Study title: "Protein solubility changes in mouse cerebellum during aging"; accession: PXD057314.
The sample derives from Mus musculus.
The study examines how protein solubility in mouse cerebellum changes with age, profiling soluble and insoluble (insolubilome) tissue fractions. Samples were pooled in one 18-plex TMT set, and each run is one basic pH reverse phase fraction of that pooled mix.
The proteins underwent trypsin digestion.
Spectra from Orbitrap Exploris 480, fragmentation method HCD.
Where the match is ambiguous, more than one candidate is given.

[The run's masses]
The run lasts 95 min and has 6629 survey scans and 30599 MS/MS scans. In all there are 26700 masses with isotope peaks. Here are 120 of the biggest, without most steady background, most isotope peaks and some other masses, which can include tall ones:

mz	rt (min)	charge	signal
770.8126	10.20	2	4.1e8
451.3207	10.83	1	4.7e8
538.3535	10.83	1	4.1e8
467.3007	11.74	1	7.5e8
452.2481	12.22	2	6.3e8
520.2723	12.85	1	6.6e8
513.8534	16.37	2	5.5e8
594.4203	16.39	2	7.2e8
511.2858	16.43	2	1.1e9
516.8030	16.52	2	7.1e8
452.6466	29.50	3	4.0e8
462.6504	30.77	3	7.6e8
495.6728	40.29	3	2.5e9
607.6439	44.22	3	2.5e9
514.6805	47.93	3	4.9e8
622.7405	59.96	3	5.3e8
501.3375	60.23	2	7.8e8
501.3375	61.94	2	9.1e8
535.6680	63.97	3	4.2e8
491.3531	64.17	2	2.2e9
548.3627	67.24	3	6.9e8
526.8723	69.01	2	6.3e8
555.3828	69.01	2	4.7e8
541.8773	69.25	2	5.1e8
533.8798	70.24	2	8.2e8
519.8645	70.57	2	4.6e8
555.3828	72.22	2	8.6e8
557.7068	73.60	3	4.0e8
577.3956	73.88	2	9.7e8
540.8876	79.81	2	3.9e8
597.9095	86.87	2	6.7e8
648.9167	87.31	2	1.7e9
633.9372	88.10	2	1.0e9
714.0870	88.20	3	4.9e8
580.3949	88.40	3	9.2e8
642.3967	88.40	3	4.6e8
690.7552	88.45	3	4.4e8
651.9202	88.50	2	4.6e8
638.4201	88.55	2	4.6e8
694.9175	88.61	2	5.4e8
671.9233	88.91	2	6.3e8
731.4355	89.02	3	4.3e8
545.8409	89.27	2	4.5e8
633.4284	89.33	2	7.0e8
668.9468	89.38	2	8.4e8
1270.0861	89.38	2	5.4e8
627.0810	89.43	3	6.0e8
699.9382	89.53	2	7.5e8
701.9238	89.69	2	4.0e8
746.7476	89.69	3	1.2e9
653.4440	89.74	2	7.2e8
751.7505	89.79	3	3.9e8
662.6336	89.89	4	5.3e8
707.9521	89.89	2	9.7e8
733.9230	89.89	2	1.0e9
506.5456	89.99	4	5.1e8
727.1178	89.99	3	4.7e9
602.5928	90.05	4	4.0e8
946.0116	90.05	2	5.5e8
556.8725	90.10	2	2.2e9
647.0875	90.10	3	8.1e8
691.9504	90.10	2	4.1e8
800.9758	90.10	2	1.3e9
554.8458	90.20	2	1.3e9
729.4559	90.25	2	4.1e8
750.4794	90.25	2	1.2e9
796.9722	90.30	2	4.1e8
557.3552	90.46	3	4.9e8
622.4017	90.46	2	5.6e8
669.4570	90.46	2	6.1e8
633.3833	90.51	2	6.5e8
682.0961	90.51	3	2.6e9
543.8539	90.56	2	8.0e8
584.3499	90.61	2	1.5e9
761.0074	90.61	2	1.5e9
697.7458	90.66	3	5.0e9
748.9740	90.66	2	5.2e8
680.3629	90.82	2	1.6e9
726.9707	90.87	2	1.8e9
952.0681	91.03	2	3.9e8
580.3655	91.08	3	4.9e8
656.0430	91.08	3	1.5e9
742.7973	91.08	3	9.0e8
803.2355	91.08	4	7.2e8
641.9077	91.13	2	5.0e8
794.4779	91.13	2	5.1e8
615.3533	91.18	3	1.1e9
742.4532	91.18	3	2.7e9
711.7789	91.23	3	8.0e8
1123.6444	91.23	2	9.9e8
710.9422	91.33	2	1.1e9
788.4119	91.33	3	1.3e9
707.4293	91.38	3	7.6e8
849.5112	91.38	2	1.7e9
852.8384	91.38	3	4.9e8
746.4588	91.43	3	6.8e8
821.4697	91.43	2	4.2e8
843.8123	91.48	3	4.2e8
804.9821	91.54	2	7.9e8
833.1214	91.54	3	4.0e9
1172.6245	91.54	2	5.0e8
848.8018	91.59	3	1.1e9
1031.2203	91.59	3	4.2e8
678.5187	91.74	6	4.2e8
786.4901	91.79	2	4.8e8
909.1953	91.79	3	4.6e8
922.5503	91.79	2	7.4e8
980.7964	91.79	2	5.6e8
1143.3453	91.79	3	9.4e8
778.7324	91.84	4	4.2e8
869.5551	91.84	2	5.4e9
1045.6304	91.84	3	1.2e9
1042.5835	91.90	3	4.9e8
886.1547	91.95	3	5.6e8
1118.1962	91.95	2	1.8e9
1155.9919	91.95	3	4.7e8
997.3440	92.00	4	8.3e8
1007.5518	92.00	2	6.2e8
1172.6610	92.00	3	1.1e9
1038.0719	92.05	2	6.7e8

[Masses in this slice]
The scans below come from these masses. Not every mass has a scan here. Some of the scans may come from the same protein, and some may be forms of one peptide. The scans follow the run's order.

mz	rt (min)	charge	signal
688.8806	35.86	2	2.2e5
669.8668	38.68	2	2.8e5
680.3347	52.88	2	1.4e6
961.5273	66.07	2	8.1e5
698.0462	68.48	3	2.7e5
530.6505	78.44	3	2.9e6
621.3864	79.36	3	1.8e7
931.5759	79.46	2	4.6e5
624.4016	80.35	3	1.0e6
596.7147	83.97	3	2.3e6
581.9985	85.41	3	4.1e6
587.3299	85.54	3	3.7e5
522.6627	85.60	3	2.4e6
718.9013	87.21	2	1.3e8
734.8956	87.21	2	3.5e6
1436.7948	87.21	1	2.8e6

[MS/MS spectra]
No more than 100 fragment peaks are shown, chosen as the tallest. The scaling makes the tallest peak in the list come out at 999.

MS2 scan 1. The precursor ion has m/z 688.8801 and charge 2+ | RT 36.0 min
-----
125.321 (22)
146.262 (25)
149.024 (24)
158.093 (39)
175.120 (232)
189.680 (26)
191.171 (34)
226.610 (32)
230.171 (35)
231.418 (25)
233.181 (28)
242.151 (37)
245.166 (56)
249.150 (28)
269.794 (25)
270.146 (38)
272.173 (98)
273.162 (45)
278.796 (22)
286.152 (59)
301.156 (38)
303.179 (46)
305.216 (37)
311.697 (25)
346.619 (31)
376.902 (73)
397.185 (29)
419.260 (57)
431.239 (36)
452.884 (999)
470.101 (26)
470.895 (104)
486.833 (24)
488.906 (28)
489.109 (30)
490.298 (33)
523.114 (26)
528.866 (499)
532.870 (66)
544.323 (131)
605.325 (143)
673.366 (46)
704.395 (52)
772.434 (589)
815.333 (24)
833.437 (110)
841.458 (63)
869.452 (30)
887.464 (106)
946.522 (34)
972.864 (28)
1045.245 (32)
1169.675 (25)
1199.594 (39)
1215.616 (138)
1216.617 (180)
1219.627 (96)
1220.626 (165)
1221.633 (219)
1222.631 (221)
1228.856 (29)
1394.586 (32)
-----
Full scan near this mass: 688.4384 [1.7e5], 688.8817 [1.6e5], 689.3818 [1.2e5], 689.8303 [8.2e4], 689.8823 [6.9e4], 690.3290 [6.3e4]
Ions assigned:
* 175.120 = y1 +R
* 303.179 = y2 +Q
* 431.239 = y3 +Q
* 544.323 = y4 +L
* 673.366 = y5 +E
* 772.434 = y6 +V
* 887.464 = y7 +D
* 419.260 = b1 +(tmtpro)-N
* 490.298 = b2 +A
* 605.325 = b3 +D
* 704.395 = b4 +V
* 833.437 = b5 +E
* 946.522 = b6 +L
* 158.093 = y1-NH3
* 286.152 = y2-NH3
* 869.452 = y7-H2O
* 305.216 = whole tag
Putative IDs:
1) (tmtpro)-NADVELQQR (99%)
Protein: AP-2 complex subunit alpha-1 (Ap2a1, P17426) (or a close relative)

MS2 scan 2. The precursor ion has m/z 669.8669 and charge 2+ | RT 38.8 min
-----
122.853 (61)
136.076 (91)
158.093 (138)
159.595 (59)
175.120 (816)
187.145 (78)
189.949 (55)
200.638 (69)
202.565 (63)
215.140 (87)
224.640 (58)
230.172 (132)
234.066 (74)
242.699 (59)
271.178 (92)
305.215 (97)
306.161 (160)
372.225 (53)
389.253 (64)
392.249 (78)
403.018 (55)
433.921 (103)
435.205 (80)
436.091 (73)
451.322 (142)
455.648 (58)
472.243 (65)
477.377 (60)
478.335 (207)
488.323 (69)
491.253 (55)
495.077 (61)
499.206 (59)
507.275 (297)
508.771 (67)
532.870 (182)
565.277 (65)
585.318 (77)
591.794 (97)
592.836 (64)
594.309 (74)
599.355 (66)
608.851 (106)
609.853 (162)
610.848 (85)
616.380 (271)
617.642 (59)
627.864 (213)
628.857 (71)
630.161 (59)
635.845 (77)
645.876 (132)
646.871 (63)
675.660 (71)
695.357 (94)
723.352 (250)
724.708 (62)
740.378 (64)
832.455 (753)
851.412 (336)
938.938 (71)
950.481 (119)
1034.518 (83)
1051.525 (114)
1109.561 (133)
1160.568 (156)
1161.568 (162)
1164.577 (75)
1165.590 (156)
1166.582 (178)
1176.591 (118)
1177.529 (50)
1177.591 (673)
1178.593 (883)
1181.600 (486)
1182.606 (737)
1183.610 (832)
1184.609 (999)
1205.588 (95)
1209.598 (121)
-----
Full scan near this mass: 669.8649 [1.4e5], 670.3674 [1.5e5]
Ions assigned:
* 175.120 = y1 +R
* 389.253 = y3 +TL
* 488.323 = y4 +V
* 616.380 = y5 +Q
* 832.455 = y7 +SE
* 392.249 = b1 +(tmtpro)-S
* 507.275 = b2 +D
* 594.309 = b3 +S
* 723.352 = b4 +E
* 851.412 = b5 +Q
* 950.481 = b6 +V
* 1051.525 = b7 +T
* 158.093 = y1-NH3
* 271.178 = y2-NH3
* 372.225 = y3-NH3
* 599.355 = y5-NH3
* 695.357 = a4
* 305.215 = whole tag
Putative IDs:
1) (tmtpro)-SDSEQVTLR (99%)
Protein: Alpha-1A adrenergic receptor (Adra1a, P97718)

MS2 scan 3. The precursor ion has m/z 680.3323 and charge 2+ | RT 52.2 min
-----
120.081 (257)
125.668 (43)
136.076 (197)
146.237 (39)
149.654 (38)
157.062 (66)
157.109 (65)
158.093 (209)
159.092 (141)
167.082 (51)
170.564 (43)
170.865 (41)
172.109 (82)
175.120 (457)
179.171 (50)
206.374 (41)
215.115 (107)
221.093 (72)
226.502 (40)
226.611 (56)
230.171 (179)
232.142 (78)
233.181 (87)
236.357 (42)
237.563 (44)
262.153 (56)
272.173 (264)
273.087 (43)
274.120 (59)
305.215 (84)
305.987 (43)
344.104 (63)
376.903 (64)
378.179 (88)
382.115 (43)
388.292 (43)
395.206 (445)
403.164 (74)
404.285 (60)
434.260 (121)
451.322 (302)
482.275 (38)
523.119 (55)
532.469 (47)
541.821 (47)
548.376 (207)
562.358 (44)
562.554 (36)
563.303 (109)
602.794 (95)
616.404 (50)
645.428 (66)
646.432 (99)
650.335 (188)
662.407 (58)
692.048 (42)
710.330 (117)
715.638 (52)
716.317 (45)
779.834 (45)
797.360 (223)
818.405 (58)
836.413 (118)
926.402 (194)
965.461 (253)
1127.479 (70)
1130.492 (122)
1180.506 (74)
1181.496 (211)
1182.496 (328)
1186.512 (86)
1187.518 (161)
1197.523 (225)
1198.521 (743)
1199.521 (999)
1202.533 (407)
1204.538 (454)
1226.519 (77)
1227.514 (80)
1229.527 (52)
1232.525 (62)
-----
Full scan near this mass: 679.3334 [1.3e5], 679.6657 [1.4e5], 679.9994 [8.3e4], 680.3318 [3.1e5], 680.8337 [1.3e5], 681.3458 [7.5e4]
Ions assigned:
* 175.120 = y1 +R
* 232.142 = y2 +G
* 395.206 = y3 +Y
* 710.330 = y5 +WE
* 797.360 = y6 +S
* 926.402 = y7 +E
* 434.260 = b1 +(tmtpro)-E
* 563.303 = b2 +E
* 650.335 = b3 +S
* 836.413 = b4 +W
* 965.461 = b5 +E
* 157.109 = y1-H2O
* 158.093 = y1-NH3
* 215.115 = y2-NH3
* 378.179 = y3-NH3
* 818.405 = b4-H2O
* 403.164 = int. ESW
* 136.076 = immonium Y
* 159.092 = immonium W
* 305.215 = whole tag
Putative IDs:
1) (tmtpro)-EESWEYGR (99%)
Protein: Putative RNA-binding protein Luc7-like 1 (Luc7l, Q9CYI4)

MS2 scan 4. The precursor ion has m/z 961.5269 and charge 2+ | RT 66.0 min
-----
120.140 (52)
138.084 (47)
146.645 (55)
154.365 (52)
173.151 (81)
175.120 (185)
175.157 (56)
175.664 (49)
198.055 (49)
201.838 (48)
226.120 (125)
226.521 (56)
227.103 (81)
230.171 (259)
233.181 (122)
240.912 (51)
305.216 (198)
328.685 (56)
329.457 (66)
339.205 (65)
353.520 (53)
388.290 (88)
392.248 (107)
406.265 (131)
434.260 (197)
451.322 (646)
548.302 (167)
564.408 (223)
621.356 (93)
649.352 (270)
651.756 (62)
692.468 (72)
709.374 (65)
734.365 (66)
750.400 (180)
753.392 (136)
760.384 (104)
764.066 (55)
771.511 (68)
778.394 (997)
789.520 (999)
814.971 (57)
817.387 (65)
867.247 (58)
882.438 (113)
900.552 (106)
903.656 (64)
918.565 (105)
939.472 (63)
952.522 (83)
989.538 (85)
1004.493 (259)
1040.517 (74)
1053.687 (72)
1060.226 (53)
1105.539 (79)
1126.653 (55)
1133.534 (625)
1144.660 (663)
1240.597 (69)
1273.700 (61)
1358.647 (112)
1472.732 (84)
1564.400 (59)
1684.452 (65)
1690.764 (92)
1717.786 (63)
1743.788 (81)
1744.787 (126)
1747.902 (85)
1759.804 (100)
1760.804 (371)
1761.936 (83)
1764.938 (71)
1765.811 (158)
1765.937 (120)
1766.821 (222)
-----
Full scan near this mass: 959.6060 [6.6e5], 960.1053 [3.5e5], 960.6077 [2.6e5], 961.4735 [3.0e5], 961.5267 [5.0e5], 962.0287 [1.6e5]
Ions assigned:
* 451.322 = y1 +K(tmtpro)
* 564.408 = y2 +L
* 692.468 = y3 +Q
* 789.520 = y4 +P
* 918.565 = y5 +E
* 1144.660 = y7 +PE
* 1273.700 = y8 +E
* 434.260 = b1 +(tmtpro)-E
* 548.302 = b2 +N
* 649.352 = b3 +T
* 778.394 = b4 +E
* 1004.493 = b6 +PE
* 1133.534 = b7 +E
* 1358.647 = b9 +PQ
* 771.511 = y4-H2O
* 900.552 = y5-H2O
* 1126.653 = y7-H2O
* 760.384 = b4-H2O
* 406.265 = a1
* 621.356 = a3
* 750.400 = a4
* 1105.539 = a7
* 952.522 = precursor-H2O++
* 226.120 = int. PQ
* 227.103 = int. EP
* 339.205 = int. PQL
* 305.216 = whole tag
Putative IDs:
1) (tmtpro)-ENTEPEEPQLK(tmtpro) (99%)
Protein: Isoform 3 of Fibroblast growth factor 13 (Fgf13, P70377-3) (or a close relative)

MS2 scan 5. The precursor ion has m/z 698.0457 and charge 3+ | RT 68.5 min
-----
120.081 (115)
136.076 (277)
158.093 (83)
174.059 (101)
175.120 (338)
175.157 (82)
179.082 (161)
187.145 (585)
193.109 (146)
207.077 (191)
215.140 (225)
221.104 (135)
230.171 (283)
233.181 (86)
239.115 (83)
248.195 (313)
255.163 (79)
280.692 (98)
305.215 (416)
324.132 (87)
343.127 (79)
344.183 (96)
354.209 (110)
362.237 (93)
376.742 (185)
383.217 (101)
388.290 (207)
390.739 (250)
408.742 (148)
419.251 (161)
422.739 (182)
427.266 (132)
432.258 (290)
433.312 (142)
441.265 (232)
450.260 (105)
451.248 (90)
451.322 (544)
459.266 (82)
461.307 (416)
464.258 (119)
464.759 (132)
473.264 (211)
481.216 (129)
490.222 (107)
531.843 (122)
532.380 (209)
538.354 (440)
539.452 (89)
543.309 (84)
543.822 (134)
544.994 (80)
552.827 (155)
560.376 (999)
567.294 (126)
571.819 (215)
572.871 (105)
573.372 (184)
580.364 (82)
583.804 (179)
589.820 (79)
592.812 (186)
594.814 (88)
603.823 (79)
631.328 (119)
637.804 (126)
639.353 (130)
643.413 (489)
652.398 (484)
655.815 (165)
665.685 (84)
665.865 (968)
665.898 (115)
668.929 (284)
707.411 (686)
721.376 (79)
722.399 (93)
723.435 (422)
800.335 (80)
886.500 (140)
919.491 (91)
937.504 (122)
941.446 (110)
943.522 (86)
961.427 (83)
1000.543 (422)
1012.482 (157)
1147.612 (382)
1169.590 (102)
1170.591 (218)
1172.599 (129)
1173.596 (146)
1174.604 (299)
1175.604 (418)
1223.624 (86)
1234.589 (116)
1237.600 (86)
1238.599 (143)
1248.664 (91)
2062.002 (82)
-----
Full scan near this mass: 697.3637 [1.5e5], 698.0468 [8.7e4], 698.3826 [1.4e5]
Ions assigned:
* 451.322 = y1 +K(tmtpro)
* 538.354 = y2 +S
* 652.398 = y3 +N
* 723.435 = y4 +A
* 886.500 = y5 +Y
* 943.522 = y6 +G
* 1000.543 = y7 +G
* 1147.612 = y8 +F
* 1248.664 = y9 +T
* 362.237 = b1 +(tmtpro)-G
* 461.307 = b2 +V
* 560.376 = b3 +V
* 707.411 = b4 +M(ox)
* 422.739 = b5++ +H
* 473.264 = b6++ +T
* 603.823 = b9++ +FGG
* 643.413 = b4-CH4SO
* 464.258 = b6-H2O++
* 594.814 = b9-H2O++
* 433.312 = a2
* 532.380 = a3
* 120.081 = immonium F
* 136.076 = immonium Y
* 305.215 = whole tag
* 464.759 = b6-H2O++ M+1
Putative IDs:
1) (tmtpro)-GVVM(ox)HTFGGYANSK(tmtpro) (99%)
Protein: WD repeat-containing protein 82 (Wdr82, Q8BFQ4)

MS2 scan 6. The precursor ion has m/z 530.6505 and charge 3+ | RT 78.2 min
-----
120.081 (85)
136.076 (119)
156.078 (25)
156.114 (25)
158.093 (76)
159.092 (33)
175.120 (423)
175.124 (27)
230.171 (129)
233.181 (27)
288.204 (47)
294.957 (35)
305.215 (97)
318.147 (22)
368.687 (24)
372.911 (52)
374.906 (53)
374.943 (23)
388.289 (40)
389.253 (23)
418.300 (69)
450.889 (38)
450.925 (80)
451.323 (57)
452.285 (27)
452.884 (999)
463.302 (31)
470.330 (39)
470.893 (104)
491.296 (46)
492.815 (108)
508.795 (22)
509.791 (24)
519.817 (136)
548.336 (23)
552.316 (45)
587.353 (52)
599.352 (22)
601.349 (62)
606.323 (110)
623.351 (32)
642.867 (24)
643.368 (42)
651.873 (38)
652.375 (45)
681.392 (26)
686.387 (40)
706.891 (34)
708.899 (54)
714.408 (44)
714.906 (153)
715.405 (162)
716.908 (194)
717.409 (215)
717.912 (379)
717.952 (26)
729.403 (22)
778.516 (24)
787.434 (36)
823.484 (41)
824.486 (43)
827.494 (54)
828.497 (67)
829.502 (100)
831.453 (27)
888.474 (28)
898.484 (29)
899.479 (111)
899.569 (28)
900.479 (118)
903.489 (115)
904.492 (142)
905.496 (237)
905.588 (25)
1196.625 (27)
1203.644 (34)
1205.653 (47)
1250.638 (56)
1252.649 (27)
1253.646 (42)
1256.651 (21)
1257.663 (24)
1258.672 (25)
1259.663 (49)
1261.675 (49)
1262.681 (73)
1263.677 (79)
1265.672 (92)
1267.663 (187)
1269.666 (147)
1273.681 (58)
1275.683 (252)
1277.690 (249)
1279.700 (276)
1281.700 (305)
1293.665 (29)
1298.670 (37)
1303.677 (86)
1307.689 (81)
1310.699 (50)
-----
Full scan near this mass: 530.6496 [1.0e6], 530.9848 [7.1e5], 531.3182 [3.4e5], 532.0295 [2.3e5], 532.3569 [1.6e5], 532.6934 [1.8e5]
Ions assigned:
* 175.120 = y1 +R
* 288.204 = y2 +I
* 389.253 = y3 +T
* 552.316 = y4 +Y
* 492.815 = y5++ +K(tmtpro)
* 491.296 = b1 +(tmtpro)-W
* 606.323 = b2 +D
* 519.817 = b3++ +K(tmtpro)
* 601.349 = b4++ +Y
* 651.873 = b5++ +T
* 158.093 = y1-NH3
* 642.867 = b5-H2O++
* 463.302 = a1
* 136.076 = immonium Y
* 159.092 = immonium W
* 305.215 = whole tag
* 652.375 = b5++ M+1
Putative IDs:
1) (tmtpro)-WDK(tmtpro)YTIR (99%)
Protein: Protein FAM50A (Fam50a, Q9WV03)

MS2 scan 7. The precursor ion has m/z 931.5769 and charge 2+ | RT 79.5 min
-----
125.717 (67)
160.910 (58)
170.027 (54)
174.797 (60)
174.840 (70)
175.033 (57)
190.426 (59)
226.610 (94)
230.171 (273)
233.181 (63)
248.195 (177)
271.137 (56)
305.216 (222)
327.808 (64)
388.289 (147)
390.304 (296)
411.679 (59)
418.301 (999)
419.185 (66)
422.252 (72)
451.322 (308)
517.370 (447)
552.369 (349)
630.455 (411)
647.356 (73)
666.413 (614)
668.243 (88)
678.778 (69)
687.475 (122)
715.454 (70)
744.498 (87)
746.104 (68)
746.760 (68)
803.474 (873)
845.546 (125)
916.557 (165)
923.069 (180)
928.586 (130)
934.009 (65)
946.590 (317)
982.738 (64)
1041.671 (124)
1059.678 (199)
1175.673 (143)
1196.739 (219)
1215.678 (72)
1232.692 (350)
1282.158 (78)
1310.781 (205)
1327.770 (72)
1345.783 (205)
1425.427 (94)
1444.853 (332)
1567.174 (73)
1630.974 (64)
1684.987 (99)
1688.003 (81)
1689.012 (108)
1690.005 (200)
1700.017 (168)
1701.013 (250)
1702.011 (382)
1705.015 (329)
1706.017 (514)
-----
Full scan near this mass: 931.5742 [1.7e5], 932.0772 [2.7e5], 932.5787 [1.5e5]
Ions assigned:
* 451.322 = y1 +K(tmtpro)
* 552.369 = y2 +T
* 666.413 = y3 +N
* 803.474 = y4 +H
* 916.557 = y5 +I
* 1175.673 = y8 +GTT
* 1232.692 = y9 +G
* 1345.783 = y10 +L
* 1444.853 = y11 +V
* 418.301 = b1 +(tmtpro)-I
* 517.370 = b2 +V
* 630.455 = b3 +L
* 687.475 = b4 +G
* 744.498 = b5 +G
* 845.546 = b6 +T
* 946.590 = b7 +T
* 1059.678 = b8 +I
* 1196.739 = b9 +H
* 1310.781 = b10 +N
* 1215.678 = y9-NH3
* 1327.770 = y10-H2O
* 928.586 = b7-H2O
* 1041.671 = b8-H2O
* 390.304 = a1
* 923.069 = precursor-NH3++
* 305.216 = whole tag
Putative IDs:
1) (tmtpro)-IVLGGTTIHNTK(tmtpro) (99%)
Protein: Vacuolar protein sorting-associated protein 45 (Vps45, P97390)

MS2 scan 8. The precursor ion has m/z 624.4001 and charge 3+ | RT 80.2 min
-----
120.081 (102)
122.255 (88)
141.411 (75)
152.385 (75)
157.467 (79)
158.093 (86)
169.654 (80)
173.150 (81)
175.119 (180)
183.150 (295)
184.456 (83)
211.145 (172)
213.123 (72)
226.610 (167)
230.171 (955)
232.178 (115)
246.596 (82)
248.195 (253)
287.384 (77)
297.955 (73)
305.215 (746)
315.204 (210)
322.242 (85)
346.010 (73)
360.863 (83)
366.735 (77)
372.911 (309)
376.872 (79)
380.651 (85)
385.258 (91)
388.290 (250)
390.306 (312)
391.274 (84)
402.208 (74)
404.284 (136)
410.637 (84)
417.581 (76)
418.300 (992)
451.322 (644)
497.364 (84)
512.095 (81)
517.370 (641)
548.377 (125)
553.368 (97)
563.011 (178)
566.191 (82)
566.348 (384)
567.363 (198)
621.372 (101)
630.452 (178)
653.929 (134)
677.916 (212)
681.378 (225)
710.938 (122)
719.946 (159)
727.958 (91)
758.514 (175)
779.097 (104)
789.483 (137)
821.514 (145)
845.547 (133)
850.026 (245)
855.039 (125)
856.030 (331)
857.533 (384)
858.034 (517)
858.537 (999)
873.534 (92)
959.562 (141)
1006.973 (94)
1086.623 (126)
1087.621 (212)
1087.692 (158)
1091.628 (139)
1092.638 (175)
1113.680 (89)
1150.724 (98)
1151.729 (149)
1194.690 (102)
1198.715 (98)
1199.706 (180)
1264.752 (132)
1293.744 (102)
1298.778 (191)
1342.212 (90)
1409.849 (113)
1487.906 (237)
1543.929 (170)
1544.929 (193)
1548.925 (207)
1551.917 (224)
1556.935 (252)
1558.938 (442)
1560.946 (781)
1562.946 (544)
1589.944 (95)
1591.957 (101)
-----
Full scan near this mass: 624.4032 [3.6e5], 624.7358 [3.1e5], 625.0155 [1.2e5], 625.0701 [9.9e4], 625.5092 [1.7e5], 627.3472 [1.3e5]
Ions assigned:
* 451.322 = y1 +K(tmtpro)
* 566.348 = y2 +D
* 681.378 = y3 +D
* 1113.680 = y4 +K(tmtpro)
* 621.372 = y5++ +Q
* 677.916 = y6++ +L
* 418.300 = b1 +(tmtpro)-L
* 517.370 = b2 +V
* 630.452 = b3 +L
* 758.514 = b4 +Q
* 710.938 = b7++ +K(tmtpro)DD
* 390.306 = a1
* 789.483 = int. LQK(tmtpro)D
* 305.215 = whole tag
Putative IDs:
1) (tmtpro)-LVLQK(tmtpro)DDK(tmtpro) (99%)
Protein: Dynamin-like GTPase OPA1, mitochondrial (Opa1, P58281)

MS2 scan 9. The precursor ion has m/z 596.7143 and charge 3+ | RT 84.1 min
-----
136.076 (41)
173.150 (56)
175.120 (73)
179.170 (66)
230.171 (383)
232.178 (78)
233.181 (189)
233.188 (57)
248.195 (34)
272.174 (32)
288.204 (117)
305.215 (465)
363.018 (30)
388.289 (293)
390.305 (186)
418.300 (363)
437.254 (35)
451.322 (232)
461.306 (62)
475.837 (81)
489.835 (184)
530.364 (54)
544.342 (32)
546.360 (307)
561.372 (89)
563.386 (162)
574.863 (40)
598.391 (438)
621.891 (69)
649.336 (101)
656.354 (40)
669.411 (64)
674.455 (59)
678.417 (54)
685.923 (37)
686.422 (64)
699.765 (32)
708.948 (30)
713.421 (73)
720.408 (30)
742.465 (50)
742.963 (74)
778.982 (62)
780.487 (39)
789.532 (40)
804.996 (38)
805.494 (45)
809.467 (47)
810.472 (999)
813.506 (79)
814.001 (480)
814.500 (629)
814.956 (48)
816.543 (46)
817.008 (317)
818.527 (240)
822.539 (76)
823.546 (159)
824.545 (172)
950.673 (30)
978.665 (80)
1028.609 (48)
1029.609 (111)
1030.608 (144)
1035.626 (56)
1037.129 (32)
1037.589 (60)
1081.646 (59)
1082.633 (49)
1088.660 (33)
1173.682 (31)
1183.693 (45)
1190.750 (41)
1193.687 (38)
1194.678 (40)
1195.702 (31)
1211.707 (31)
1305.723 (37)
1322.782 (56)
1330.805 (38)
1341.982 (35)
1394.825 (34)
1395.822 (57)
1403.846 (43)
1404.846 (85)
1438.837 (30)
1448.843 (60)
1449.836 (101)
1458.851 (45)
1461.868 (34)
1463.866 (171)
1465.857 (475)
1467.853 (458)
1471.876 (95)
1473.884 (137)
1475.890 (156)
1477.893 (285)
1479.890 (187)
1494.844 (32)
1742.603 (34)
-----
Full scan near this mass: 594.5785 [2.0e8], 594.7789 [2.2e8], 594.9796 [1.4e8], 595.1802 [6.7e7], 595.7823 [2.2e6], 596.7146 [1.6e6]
Ions assigned:
* 451.322 = y1 +K(tmtpro)
* 598.391 = y2 +F
* 713.421 = y3 +D
* 810.472 = y4 +P
* 621.891 = y5++ +K(tmtpro)
* 685.923 = y6++ +Q
* 418.300 = b1 +(tmtpro)-L
* 546.360 = b2 +Q
* 978.665 = b3 +K(tmtpro)
* 489.835 = b3++
* 1190.750 = b5 +PD
* 669.411 = b6++ +F
* 390.305 = a1
* 950.673 = a3
* 305.215 = whole tag
Putative IDs:
1) (tmtpro)-LQK(tmtpro)PDFK(tmtpro) (99%)
Protein: Ribosome quality control complex subunit NEMF (Nemf, Q8CCP0)

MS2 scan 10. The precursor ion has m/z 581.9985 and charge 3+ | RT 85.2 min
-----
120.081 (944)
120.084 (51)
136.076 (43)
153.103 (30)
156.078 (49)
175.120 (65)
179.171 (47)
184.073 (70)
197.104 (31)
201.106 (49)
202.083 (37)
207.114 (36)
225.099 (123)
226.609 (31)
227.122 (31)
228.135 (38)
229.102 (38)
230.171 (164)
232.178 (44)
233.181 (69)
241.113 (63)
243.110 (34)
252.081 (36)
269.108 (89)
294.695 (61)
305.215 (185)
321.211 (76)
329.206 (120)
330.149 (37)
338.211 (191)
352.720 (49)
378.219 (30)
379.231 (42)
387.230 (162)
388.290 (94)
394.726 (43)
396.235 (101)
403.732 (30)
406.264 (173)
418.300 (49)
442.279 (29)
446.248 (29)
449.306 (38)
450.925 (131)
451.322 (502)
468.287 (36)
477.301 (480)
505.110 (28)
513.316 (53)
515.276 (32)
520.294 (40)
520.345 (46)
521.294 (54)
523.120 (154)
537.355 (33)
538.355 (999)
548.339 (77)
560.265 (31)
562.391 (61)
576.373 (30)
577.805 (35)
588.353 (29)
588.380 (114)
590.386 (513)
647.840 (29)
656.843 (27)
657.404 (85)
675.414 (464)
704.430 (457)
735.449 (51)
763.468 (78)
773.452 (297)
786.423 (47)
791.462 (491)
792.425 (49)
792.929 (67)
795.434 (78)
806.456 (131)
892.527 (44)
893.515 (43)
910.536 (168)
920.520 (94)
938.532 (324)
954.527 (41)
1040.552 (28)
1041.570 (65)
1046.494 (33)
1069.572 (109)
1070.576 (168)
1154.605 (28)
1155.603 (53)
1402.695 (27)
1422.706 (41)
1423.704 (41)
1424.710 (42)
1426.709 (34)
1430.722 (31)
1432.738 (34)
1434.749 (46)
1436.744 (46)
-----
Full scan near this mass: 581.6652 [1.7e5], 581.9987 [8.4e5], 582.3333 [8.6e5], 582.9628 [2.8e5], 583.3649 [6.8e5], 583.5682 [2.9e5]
Ions assigned:
* 451.322 = y1 +K(tmtpro)
* 538.355 = y2 +S
* 675.414 = y3 +H
* 338.211 = y3++
* 806.456 = y4 +M
* 403.732 = y4++
* 1040.552 = y6 +SF
* 1154.605 = y7 +N
* 577.805 = y7++
* 406.264 = b1 +(tmtpro)-T
* 477.301 = b2 +A
* 590.386 = b3 +L
* 704.430 = b4 +N
* 791.462 = b5 +S
* 938.532 = b6 +F
* 1069.572 = b7 +M
* 520.345 = y2-H2O
* 657.404 = y3-H2O
* 329.206 = y3-H2O++
* 394.726 = y4-H2O++
* 773.452 = b5-H2O
* 920.520 = b6-H2O
* 449.306 = a2
* 562.391 = a3
* 763.468 = a5
* 910.536 = a6
* 184.073 = int. NS-H2O
* 197.104 = int. HS-CO
* 202.083 = int. NS
* 225.099 = int. HS
* 228.135 = int. LN
* 241.113 = int. MH-CO
* 269.108 = int. MH
* 120.081 = immonium F
* 305.215 = whole tag
Putative IDs:
1) (tmtpro)-TALNSFMHSK(tmtpro) (99%)
Protein: Ribosome quality control complex subunit NEMF (Nemf, Q8CCP0)

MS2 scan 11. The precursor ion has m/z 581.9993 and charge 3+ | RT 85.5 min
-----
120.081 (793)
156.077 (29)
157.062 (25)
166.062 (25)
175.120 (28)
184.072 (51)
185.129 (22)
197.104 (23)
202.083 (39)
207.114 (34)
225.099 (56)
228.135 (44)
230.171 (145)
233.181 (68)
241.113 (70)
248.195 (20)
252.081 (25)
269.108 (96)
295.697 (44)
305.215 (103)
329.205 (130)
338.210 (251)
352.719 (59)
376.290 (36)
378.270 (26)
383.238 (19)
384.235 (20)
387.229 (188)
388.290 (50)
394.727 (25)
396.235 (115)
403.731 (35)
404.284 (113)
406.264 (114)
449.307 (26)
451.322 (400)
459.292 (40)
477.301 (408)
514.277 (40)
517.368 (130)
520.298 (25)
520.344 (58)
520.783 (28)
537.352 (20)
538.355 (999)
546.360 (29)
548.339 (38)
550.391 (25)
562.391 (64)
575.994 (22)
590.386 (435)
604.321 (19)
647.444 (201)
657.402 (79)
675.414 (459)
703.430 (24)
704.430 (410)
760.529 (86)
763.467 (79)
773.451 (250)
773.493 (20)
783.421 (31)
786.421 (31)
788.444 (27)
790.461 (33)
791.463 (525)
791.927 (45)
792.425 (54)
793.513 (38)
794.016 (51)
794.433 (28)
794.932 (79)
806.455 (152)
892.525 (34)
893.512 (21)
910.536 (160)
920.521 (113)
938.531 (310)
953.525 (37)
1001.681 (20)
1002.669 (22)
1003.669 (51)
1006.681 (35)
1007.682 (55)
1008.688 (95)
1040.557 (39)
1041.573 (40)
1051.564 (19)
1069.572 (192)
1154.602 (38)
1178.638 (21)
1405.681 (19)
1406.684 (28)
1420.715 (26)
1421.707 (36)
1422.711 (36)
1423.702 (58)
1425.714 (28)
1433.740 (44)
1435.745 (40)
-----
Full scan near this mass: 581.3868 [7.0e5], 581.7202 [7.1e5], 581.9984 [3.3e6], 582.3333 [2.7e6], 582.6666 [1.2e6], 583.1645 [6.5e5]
The same precursor as scan 10 and at about the same time. Shared peaks include that scan's y1, y2, y3, y3++, y4, y4++, y6 and y7.
Ions assigned:
* 451.322 = y1 +K(tmtpro)
* 538.355 = y2 +S
* 675.414 = y3 +H
* 338.210 = y3++
* 806.455 = y4 +M
* 403.731 = y4++
* 953.525 = y5 +F
* 1040.557 = y6 +S
* 520.783 = y6++
* 1154.602 = y7 +N
* 406.264 = b1 +(tmtpro)-T
* 477.301 = b2 +A
* 590.386 = b3 +L
* 704.430 = b4 +N
* 791.463 = b5 +S
* 938.531 = b6 +F
* 1069.572 = b7 +M
* 520.344 = y2-H2O
* 657.402 = y3-H2O
* 329.205 = y3-H2O++
* 788.444 = y4-H2O
* 394.727 = y4-H2O++
* 459.292 = b2-H2O
* 773.451 = b5-H2O
* 920.521 = b6-H2O
* 1051.564 = b7-H2O
* 378.270 = a1
* 449.307 = a2
* 562.391 = a3
* 763.467 = a5
* 910.536 = a6
* 1041.573 = a7
* 575.994 = precursor-H2O+++
* 184.072 = int. NS-H2O
* 185.129 = int. AL
* 197.104 = int. HS-CO
* 202.083 = int. NS
* 225.099 = int. HS
* 228.135 = int. LN
* 241.113 = int. MH-CO
* 269.108 = int. MH
* 120.081 = immonium F
* 305.215 = whole tag
Putative IDs:
1) (tmtpro)-TALNSFMHSK(tmtpro) (99%)
Protein: Ribosome quality control complex subunit NEMF (Nemf, Q8CCP0)

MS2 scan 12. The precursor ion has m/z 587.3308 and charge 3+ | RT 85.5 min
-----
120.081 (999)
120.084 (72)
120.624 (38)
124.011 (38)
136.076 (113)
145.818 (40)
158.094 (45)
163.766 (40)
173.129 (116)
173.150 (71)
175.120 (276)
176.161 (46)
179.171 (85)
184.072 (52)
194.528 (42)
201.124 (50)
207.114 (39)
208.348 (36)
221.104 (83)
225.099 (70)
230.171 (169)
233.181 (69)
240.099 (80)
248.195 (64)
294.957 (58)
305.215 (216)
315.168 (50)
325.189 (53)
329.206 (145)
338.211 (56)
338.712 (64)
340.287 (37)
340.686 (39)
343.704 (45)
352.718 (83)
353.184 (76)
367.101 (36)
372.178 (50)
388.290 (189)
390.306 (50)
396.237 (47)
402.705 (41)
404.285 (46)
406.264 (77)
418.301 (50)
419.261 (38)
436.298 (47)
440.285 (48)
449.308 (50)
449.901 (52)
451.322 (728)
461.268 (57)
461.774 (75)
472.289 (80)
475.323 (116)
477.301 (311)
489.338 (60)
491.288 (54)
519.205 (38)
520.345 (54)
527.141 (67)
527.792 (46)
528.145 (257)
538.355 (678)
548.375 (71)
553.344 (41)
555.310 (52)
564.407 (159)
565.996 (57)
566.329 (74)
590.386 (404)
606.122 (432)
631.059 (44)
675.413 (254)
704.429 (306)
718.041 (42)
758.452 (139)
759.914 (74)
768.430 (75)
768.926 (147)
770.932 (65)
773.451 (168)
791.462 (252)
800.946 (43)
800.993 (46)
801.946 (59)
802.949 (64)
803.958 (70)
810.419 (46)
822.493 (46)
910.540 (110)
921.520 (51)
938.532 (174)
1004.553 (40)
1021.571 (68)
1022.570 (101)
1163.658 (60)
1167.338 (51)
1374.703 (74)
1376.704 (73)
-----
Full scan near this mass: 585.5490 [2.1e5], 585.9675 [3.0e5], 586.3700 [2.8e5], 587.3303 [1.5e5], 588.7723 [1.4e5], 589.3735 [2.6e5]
Relative to scan 11, the neutral mass is about 15.99 Da heavier. Shared peaks include that scan's b3, b4, b5, b6, y1, y2, y3 and y3++.
Ions assigned:
* 451.322 = y1 +K(tmtpro)
* 538.355 = y2 +S
* 675.413 = y3 +H
* 338.211 = y3++
* 406.264 = b1 +(tmtpro)-T
* 477.301 = b2 +A
* 590.386 = b3 +L
* 704.429 = b4 +N
* 791.462 = b5 +S
* 938.532 = b6 +F
* 520.345 = y2-H2O
* 329.206 = y3-H2O++
* 758.452 = y4-CH4SO
* 773.451 = b5-H2O
* 1021.571 = b7-CH4SO
* 449.308 = a2
* 910.540 = a6
* 565.996 = precursor-CH4SO+++
* 225.099 = int. HS
* 315.168 = int. LNS
* 519.205 = int. SFM(ox)H
* 120.081 = immonium F
* 305.215 = whole tag
* 566.329 = precursor-CH4SO+++ M+1
Putative IDs:
1) (tmtpro)-TALNSFM(ox)HSK(tmtpro) (99%)
Protein: Ribosome quality control complex subunit NEMF (Nemf, Q8CCP0)

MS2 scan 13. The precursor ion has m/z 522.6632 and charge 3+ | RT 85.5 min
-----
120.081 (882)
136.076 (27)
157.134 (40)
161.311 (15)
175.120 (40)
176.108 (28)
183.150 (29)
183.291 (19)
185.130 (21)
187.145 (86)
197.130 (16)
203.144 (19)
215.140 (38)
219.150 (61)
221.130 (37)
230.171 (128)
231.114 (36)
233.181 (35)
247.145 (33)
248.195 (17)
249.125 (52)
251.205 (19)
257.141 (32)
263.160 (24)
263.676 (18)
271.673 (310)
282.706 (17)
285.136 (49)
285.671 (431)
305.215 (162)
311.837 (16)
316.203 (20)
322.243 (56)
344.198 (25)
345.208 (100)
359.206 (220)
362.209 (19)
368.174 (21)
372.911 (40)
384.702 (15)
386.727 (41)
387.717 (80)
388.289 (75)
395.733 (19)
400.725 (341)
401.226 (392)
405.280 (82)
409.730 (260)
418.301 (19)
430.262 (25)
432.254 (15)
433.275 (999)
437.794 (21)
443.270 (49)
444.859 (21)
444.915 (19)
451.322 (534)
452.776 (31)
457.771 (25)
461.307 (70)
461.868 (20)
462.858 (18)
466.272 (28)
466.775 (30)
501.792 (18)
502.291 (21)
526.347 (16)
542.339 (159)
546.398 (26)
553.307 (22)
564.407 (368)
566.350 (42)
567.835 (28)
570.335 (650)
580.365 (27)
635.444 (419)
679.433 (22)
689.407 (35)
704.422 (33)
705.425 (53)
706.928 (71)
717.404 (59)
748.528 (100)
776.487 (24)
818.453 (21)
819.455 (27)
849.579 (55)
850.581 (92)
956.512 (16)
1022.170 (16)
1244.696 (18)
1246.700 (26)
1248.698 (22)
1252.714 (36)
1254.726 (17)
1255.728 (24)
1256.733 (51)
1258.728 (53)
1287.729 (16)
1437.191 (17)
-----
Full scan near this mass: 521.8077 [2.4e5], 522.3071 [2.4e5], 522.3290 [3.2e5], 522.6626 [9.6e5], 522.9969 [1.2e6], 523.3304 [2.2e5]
Ions assigned:
* 451.322 = y1 +K(tmtpro)
* 564.407 = y2 +L
* 282.706 = y2++
* 635.444 = y3 +A
* 748.528 = y4 +I
* 849.579 = y5 +T
* 433.275 = b1 +(tmtpro)-Q
* 570.335 = b2 +H
* 285.671 = b2++
* 717.404 = b3 +F
* 359.206 = b3++
* 818.453 = b4 +T
* 409.730 = b4++
* 466.272 = b5++ +I
* 501.792 = b6++ +A
* 546.398 = y2-H2O
* 553.307 = b2-NH3
* 400.725 = b4-H2O++
* 405.280 = a1
* 542.339 = a2
* 689.407 = a3
* 157.134 = int. IA-CO
* 185.130 = int. IA
* 187.145 = int. TI-CO
* 197.130 = int. TI-H2O
* 215.140 = int. TI
* 221.130 = int. FT-CO
* 231.114 = int. FT-H2O
* 249.125 = int. FT
* 257.141 = int. HF-CO
* 285.136 = int. HF
* 344.198 = int. FTI-H2O
* 362.209 = int. FTI
* 120.081 = immonium F
* 305.215 = whole tag
* 466.775 = b5++ M+1
* 502.291 = b6++ M+1
Putative IDs:
1) (tmtpro)-QHFTIALK(tmtpro) (99%)
Protein: E3 ubiquitin-protein ligase RNF31 (Rnf31, Q924T7)

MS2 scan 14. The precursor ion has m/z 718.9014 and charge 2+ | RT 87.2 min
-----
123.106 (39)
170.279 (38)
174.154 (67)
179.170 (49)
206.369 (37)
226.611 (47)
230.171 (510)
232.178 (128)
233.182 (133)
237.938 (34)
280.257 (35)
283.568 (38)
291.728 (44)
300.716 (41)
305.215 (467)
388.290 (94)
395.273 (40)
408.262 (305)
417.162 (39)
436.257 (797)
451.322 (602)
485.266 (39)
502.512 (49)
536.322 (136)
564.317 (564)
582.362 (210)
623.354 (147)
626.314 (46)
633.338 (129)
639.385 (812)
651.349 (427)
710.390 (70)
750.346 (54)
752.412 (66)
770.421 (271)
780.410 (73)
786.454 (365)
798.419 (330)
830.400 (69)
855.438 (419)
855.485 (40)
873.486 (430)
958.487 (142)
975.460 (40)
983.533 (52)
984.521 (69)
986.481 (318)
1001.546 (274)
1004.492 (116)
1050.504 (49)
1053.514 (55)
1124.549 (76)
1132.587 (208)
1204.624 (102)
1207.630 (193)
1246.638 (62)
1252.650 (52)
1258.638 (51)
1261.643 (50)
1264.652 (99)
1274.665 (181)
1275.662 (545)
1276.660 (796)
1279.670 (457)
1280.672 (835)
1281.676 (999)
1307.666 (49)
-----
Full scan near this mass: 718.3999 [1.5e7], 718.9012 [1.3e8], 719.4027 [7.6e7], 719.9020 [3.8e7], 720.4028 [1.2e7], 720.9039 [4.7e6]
Ions assigned:
* 451.322 = y1 +K(tmtpro)
* 582.362 = y2 +M
* 639.385 = y3 +G
* 786.454 = y4 +F
* 873.486 = y5 +S
* 1001.546 = y6 +Q
* 436.257 = b1 +(tmtpro)-M
* 564.317 = b2 +Q
* 651.349 = b3 +S
* 798.419 = b4 +F
* 855.438 = b5 +G
* 986.481 = b6 +M
* 983.533 = y6-H2O
* 984.521 = y6-NH3
* 633.338 = b3-H2O
* 780.410 = b4-H2O
* 408.262 = a1
* 536.322 = a2
* 623.354 = a3
* 770.421 = a4
* 958.487 = a6
* 710.390 = precursor-NH3++
* 305.215 = whole tag
Putative IDs:
1) (tmtpro)-MQSFGMK(tmtpro) (99%)
Protein: D-3-phosphoglycerate dehydrogenase (Phgdh, Q61753)

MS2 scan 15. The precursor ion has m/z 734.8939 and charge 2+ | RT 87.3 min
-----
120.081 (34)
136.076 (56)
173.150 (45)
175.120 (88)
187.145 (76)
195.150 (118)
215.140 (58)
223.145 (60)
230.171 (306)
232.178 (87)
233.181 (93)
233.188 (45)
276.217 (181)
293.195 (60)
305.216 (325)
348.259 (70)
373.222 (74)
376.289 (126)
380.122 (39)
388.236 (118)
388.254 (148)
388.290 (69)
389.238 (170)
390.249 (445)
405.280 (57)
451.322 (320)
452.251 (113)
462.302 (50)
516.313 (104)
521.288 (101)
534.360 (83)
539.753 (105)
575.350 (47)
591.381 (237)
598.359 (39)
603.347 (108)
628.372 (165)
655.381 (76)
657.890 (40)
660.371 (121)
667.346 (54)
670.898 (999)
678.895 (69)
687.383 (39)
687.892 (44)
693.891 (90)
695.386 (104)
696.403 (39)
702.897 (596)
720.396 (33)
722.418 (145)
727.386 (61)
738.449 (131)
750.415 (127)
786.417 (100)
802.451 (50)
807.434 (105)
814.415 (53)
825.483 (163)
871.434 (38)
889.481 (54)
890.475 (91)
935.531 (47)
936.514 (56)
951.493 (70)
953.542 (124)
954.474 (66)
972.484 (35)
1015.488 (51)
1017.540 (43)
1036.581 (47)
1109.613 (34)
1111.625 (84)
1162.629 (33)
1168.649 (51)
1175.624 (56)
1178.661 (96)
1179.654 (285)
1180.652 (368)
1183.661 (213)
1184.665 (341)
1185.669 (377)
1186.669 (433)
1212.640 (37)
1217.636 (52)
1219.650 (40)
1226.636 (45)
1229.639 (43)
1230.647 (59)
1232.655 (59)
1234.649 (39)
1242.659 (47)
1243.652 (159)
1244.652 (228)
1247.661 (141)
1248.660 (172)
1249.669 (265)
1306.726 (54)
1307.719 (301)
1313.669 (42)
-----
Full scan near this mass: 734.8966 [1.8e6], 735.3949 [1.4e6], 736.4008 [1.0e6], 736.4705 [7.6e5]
Ions assigned:
* 451.322 = y1 +K(tmtpro)
* 598.359 = y2 +M(ox)
* 655.381 = y3 +G
* 802.451 = y4 +F
* 889.481 = y5 +S
* 1017.540 = y6 +Q
* 452.251 = b1 +(tmtpro)-M(ox)
* 667.346 = b3 +QS
* 814.415 = b4 +F
* 871.434 = b5 +G
* 534.360 = y2-CH4SO
* 591.381 = y3-CH4SO
* 738.449 = y4-CH4SO
* 825.483 = y5-CH4SO
* 953.542 = y6-CH4SO
* 516.313 = b2-CH4SO
* 603.347 = b3-CH4SO
* 750.415 = b4-CH4SO
* 807.434 = b5-CH4SO
* 954.474 = b6-CH4SO
* 786.417 = a4
* 702.897 = precursor-CH4SO++
* 120.081 = immonium F
* 305.216 = whole tag
Putative IDs:
1) (tmtpro)-M(ox)QSFGM(ox)K(tmtpro) (90%)
Protein: D-3-phosphoglycerate dehydrogenase (Phgdh, Q61753)

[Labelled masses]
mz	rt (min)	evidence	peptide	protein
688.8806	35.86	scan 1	(tmtpro)-NADVELQQR	Ap2a1 (or a close relative)
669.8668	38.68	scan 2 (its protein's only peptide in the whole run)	(tmtpro)-SDSEQVTLR	Adra1a (rests on one peptide)
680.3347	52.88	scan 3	(tmtpro)-EESWEYGR	Luc7l
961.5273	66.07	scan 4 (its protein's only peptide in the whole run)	(tmtpro)-ENTEPEEPQLK(tmtpro)	Fgf13 (or a close relative) (rests on one peptide)
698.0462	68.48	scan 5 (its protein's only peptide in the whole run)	(tmtpro)-GVVM(ox)HTFGGYANSK(tmtpro)	Wdr82 (rests on one peptide)
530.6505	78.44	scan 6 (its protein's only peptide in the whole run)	(tmtpro)-WDK(tmtpro)YTIR	Fam50a (rests on one peptide)
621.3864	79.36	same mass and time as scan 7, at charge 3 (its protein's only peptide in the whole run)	(tmtpro)-IVLGGTTIHNTK(tmtpro)	Vps45 (rests on one peptide)
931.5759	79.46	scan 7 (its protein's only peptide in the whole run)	(tmtpro)-IVLGGTTIHNTK(tmtpro)	Vps45 (rests on one peptide)
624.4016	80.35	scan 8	(tmtpro)-LVLQK(tmtpro)DDK(tmtpro)	Opa1
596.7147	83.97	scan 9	(tmtpro)-LQK(tmtpro)PDFK(tmtpro)	Nemf
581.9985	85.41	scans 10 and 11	(tmtpro)-TALNSFMHSK(tmtpro)	Nemf
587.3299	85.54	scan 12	(tmtpro)-TALNSFM(ox)HSK(tmtpro)	Nemf
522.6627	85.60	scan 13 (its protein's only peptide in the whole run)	(tmtpro)-QHFTIALK(tmtpro)	Rnf31 (rests on one peptide)
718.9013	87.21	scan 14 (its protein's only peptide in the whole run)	(tmtpro)-MQSFGMK(tmtpro)	Phgdh (rests on one peptide)
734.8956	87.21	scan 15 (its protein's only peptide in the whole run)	(tmtpro)-M(ox)QSFGM(ox)K(tmtpro)	Phgdh (rests on one peptide)
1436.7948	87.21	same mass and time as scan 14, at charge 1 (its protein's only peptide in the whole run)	(tmtpro)-MQSFGMK(tmtpro)	Phgdh (rests on one peptide)

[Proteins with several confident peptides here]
- Scans 9, 10, 11 and 12: 2 peptides of Ribosome quality control complex subunit NEMF (Nemf, Q8CCP0). These scans cover residues 41-47 and 1016-1025 of its 1064 residues.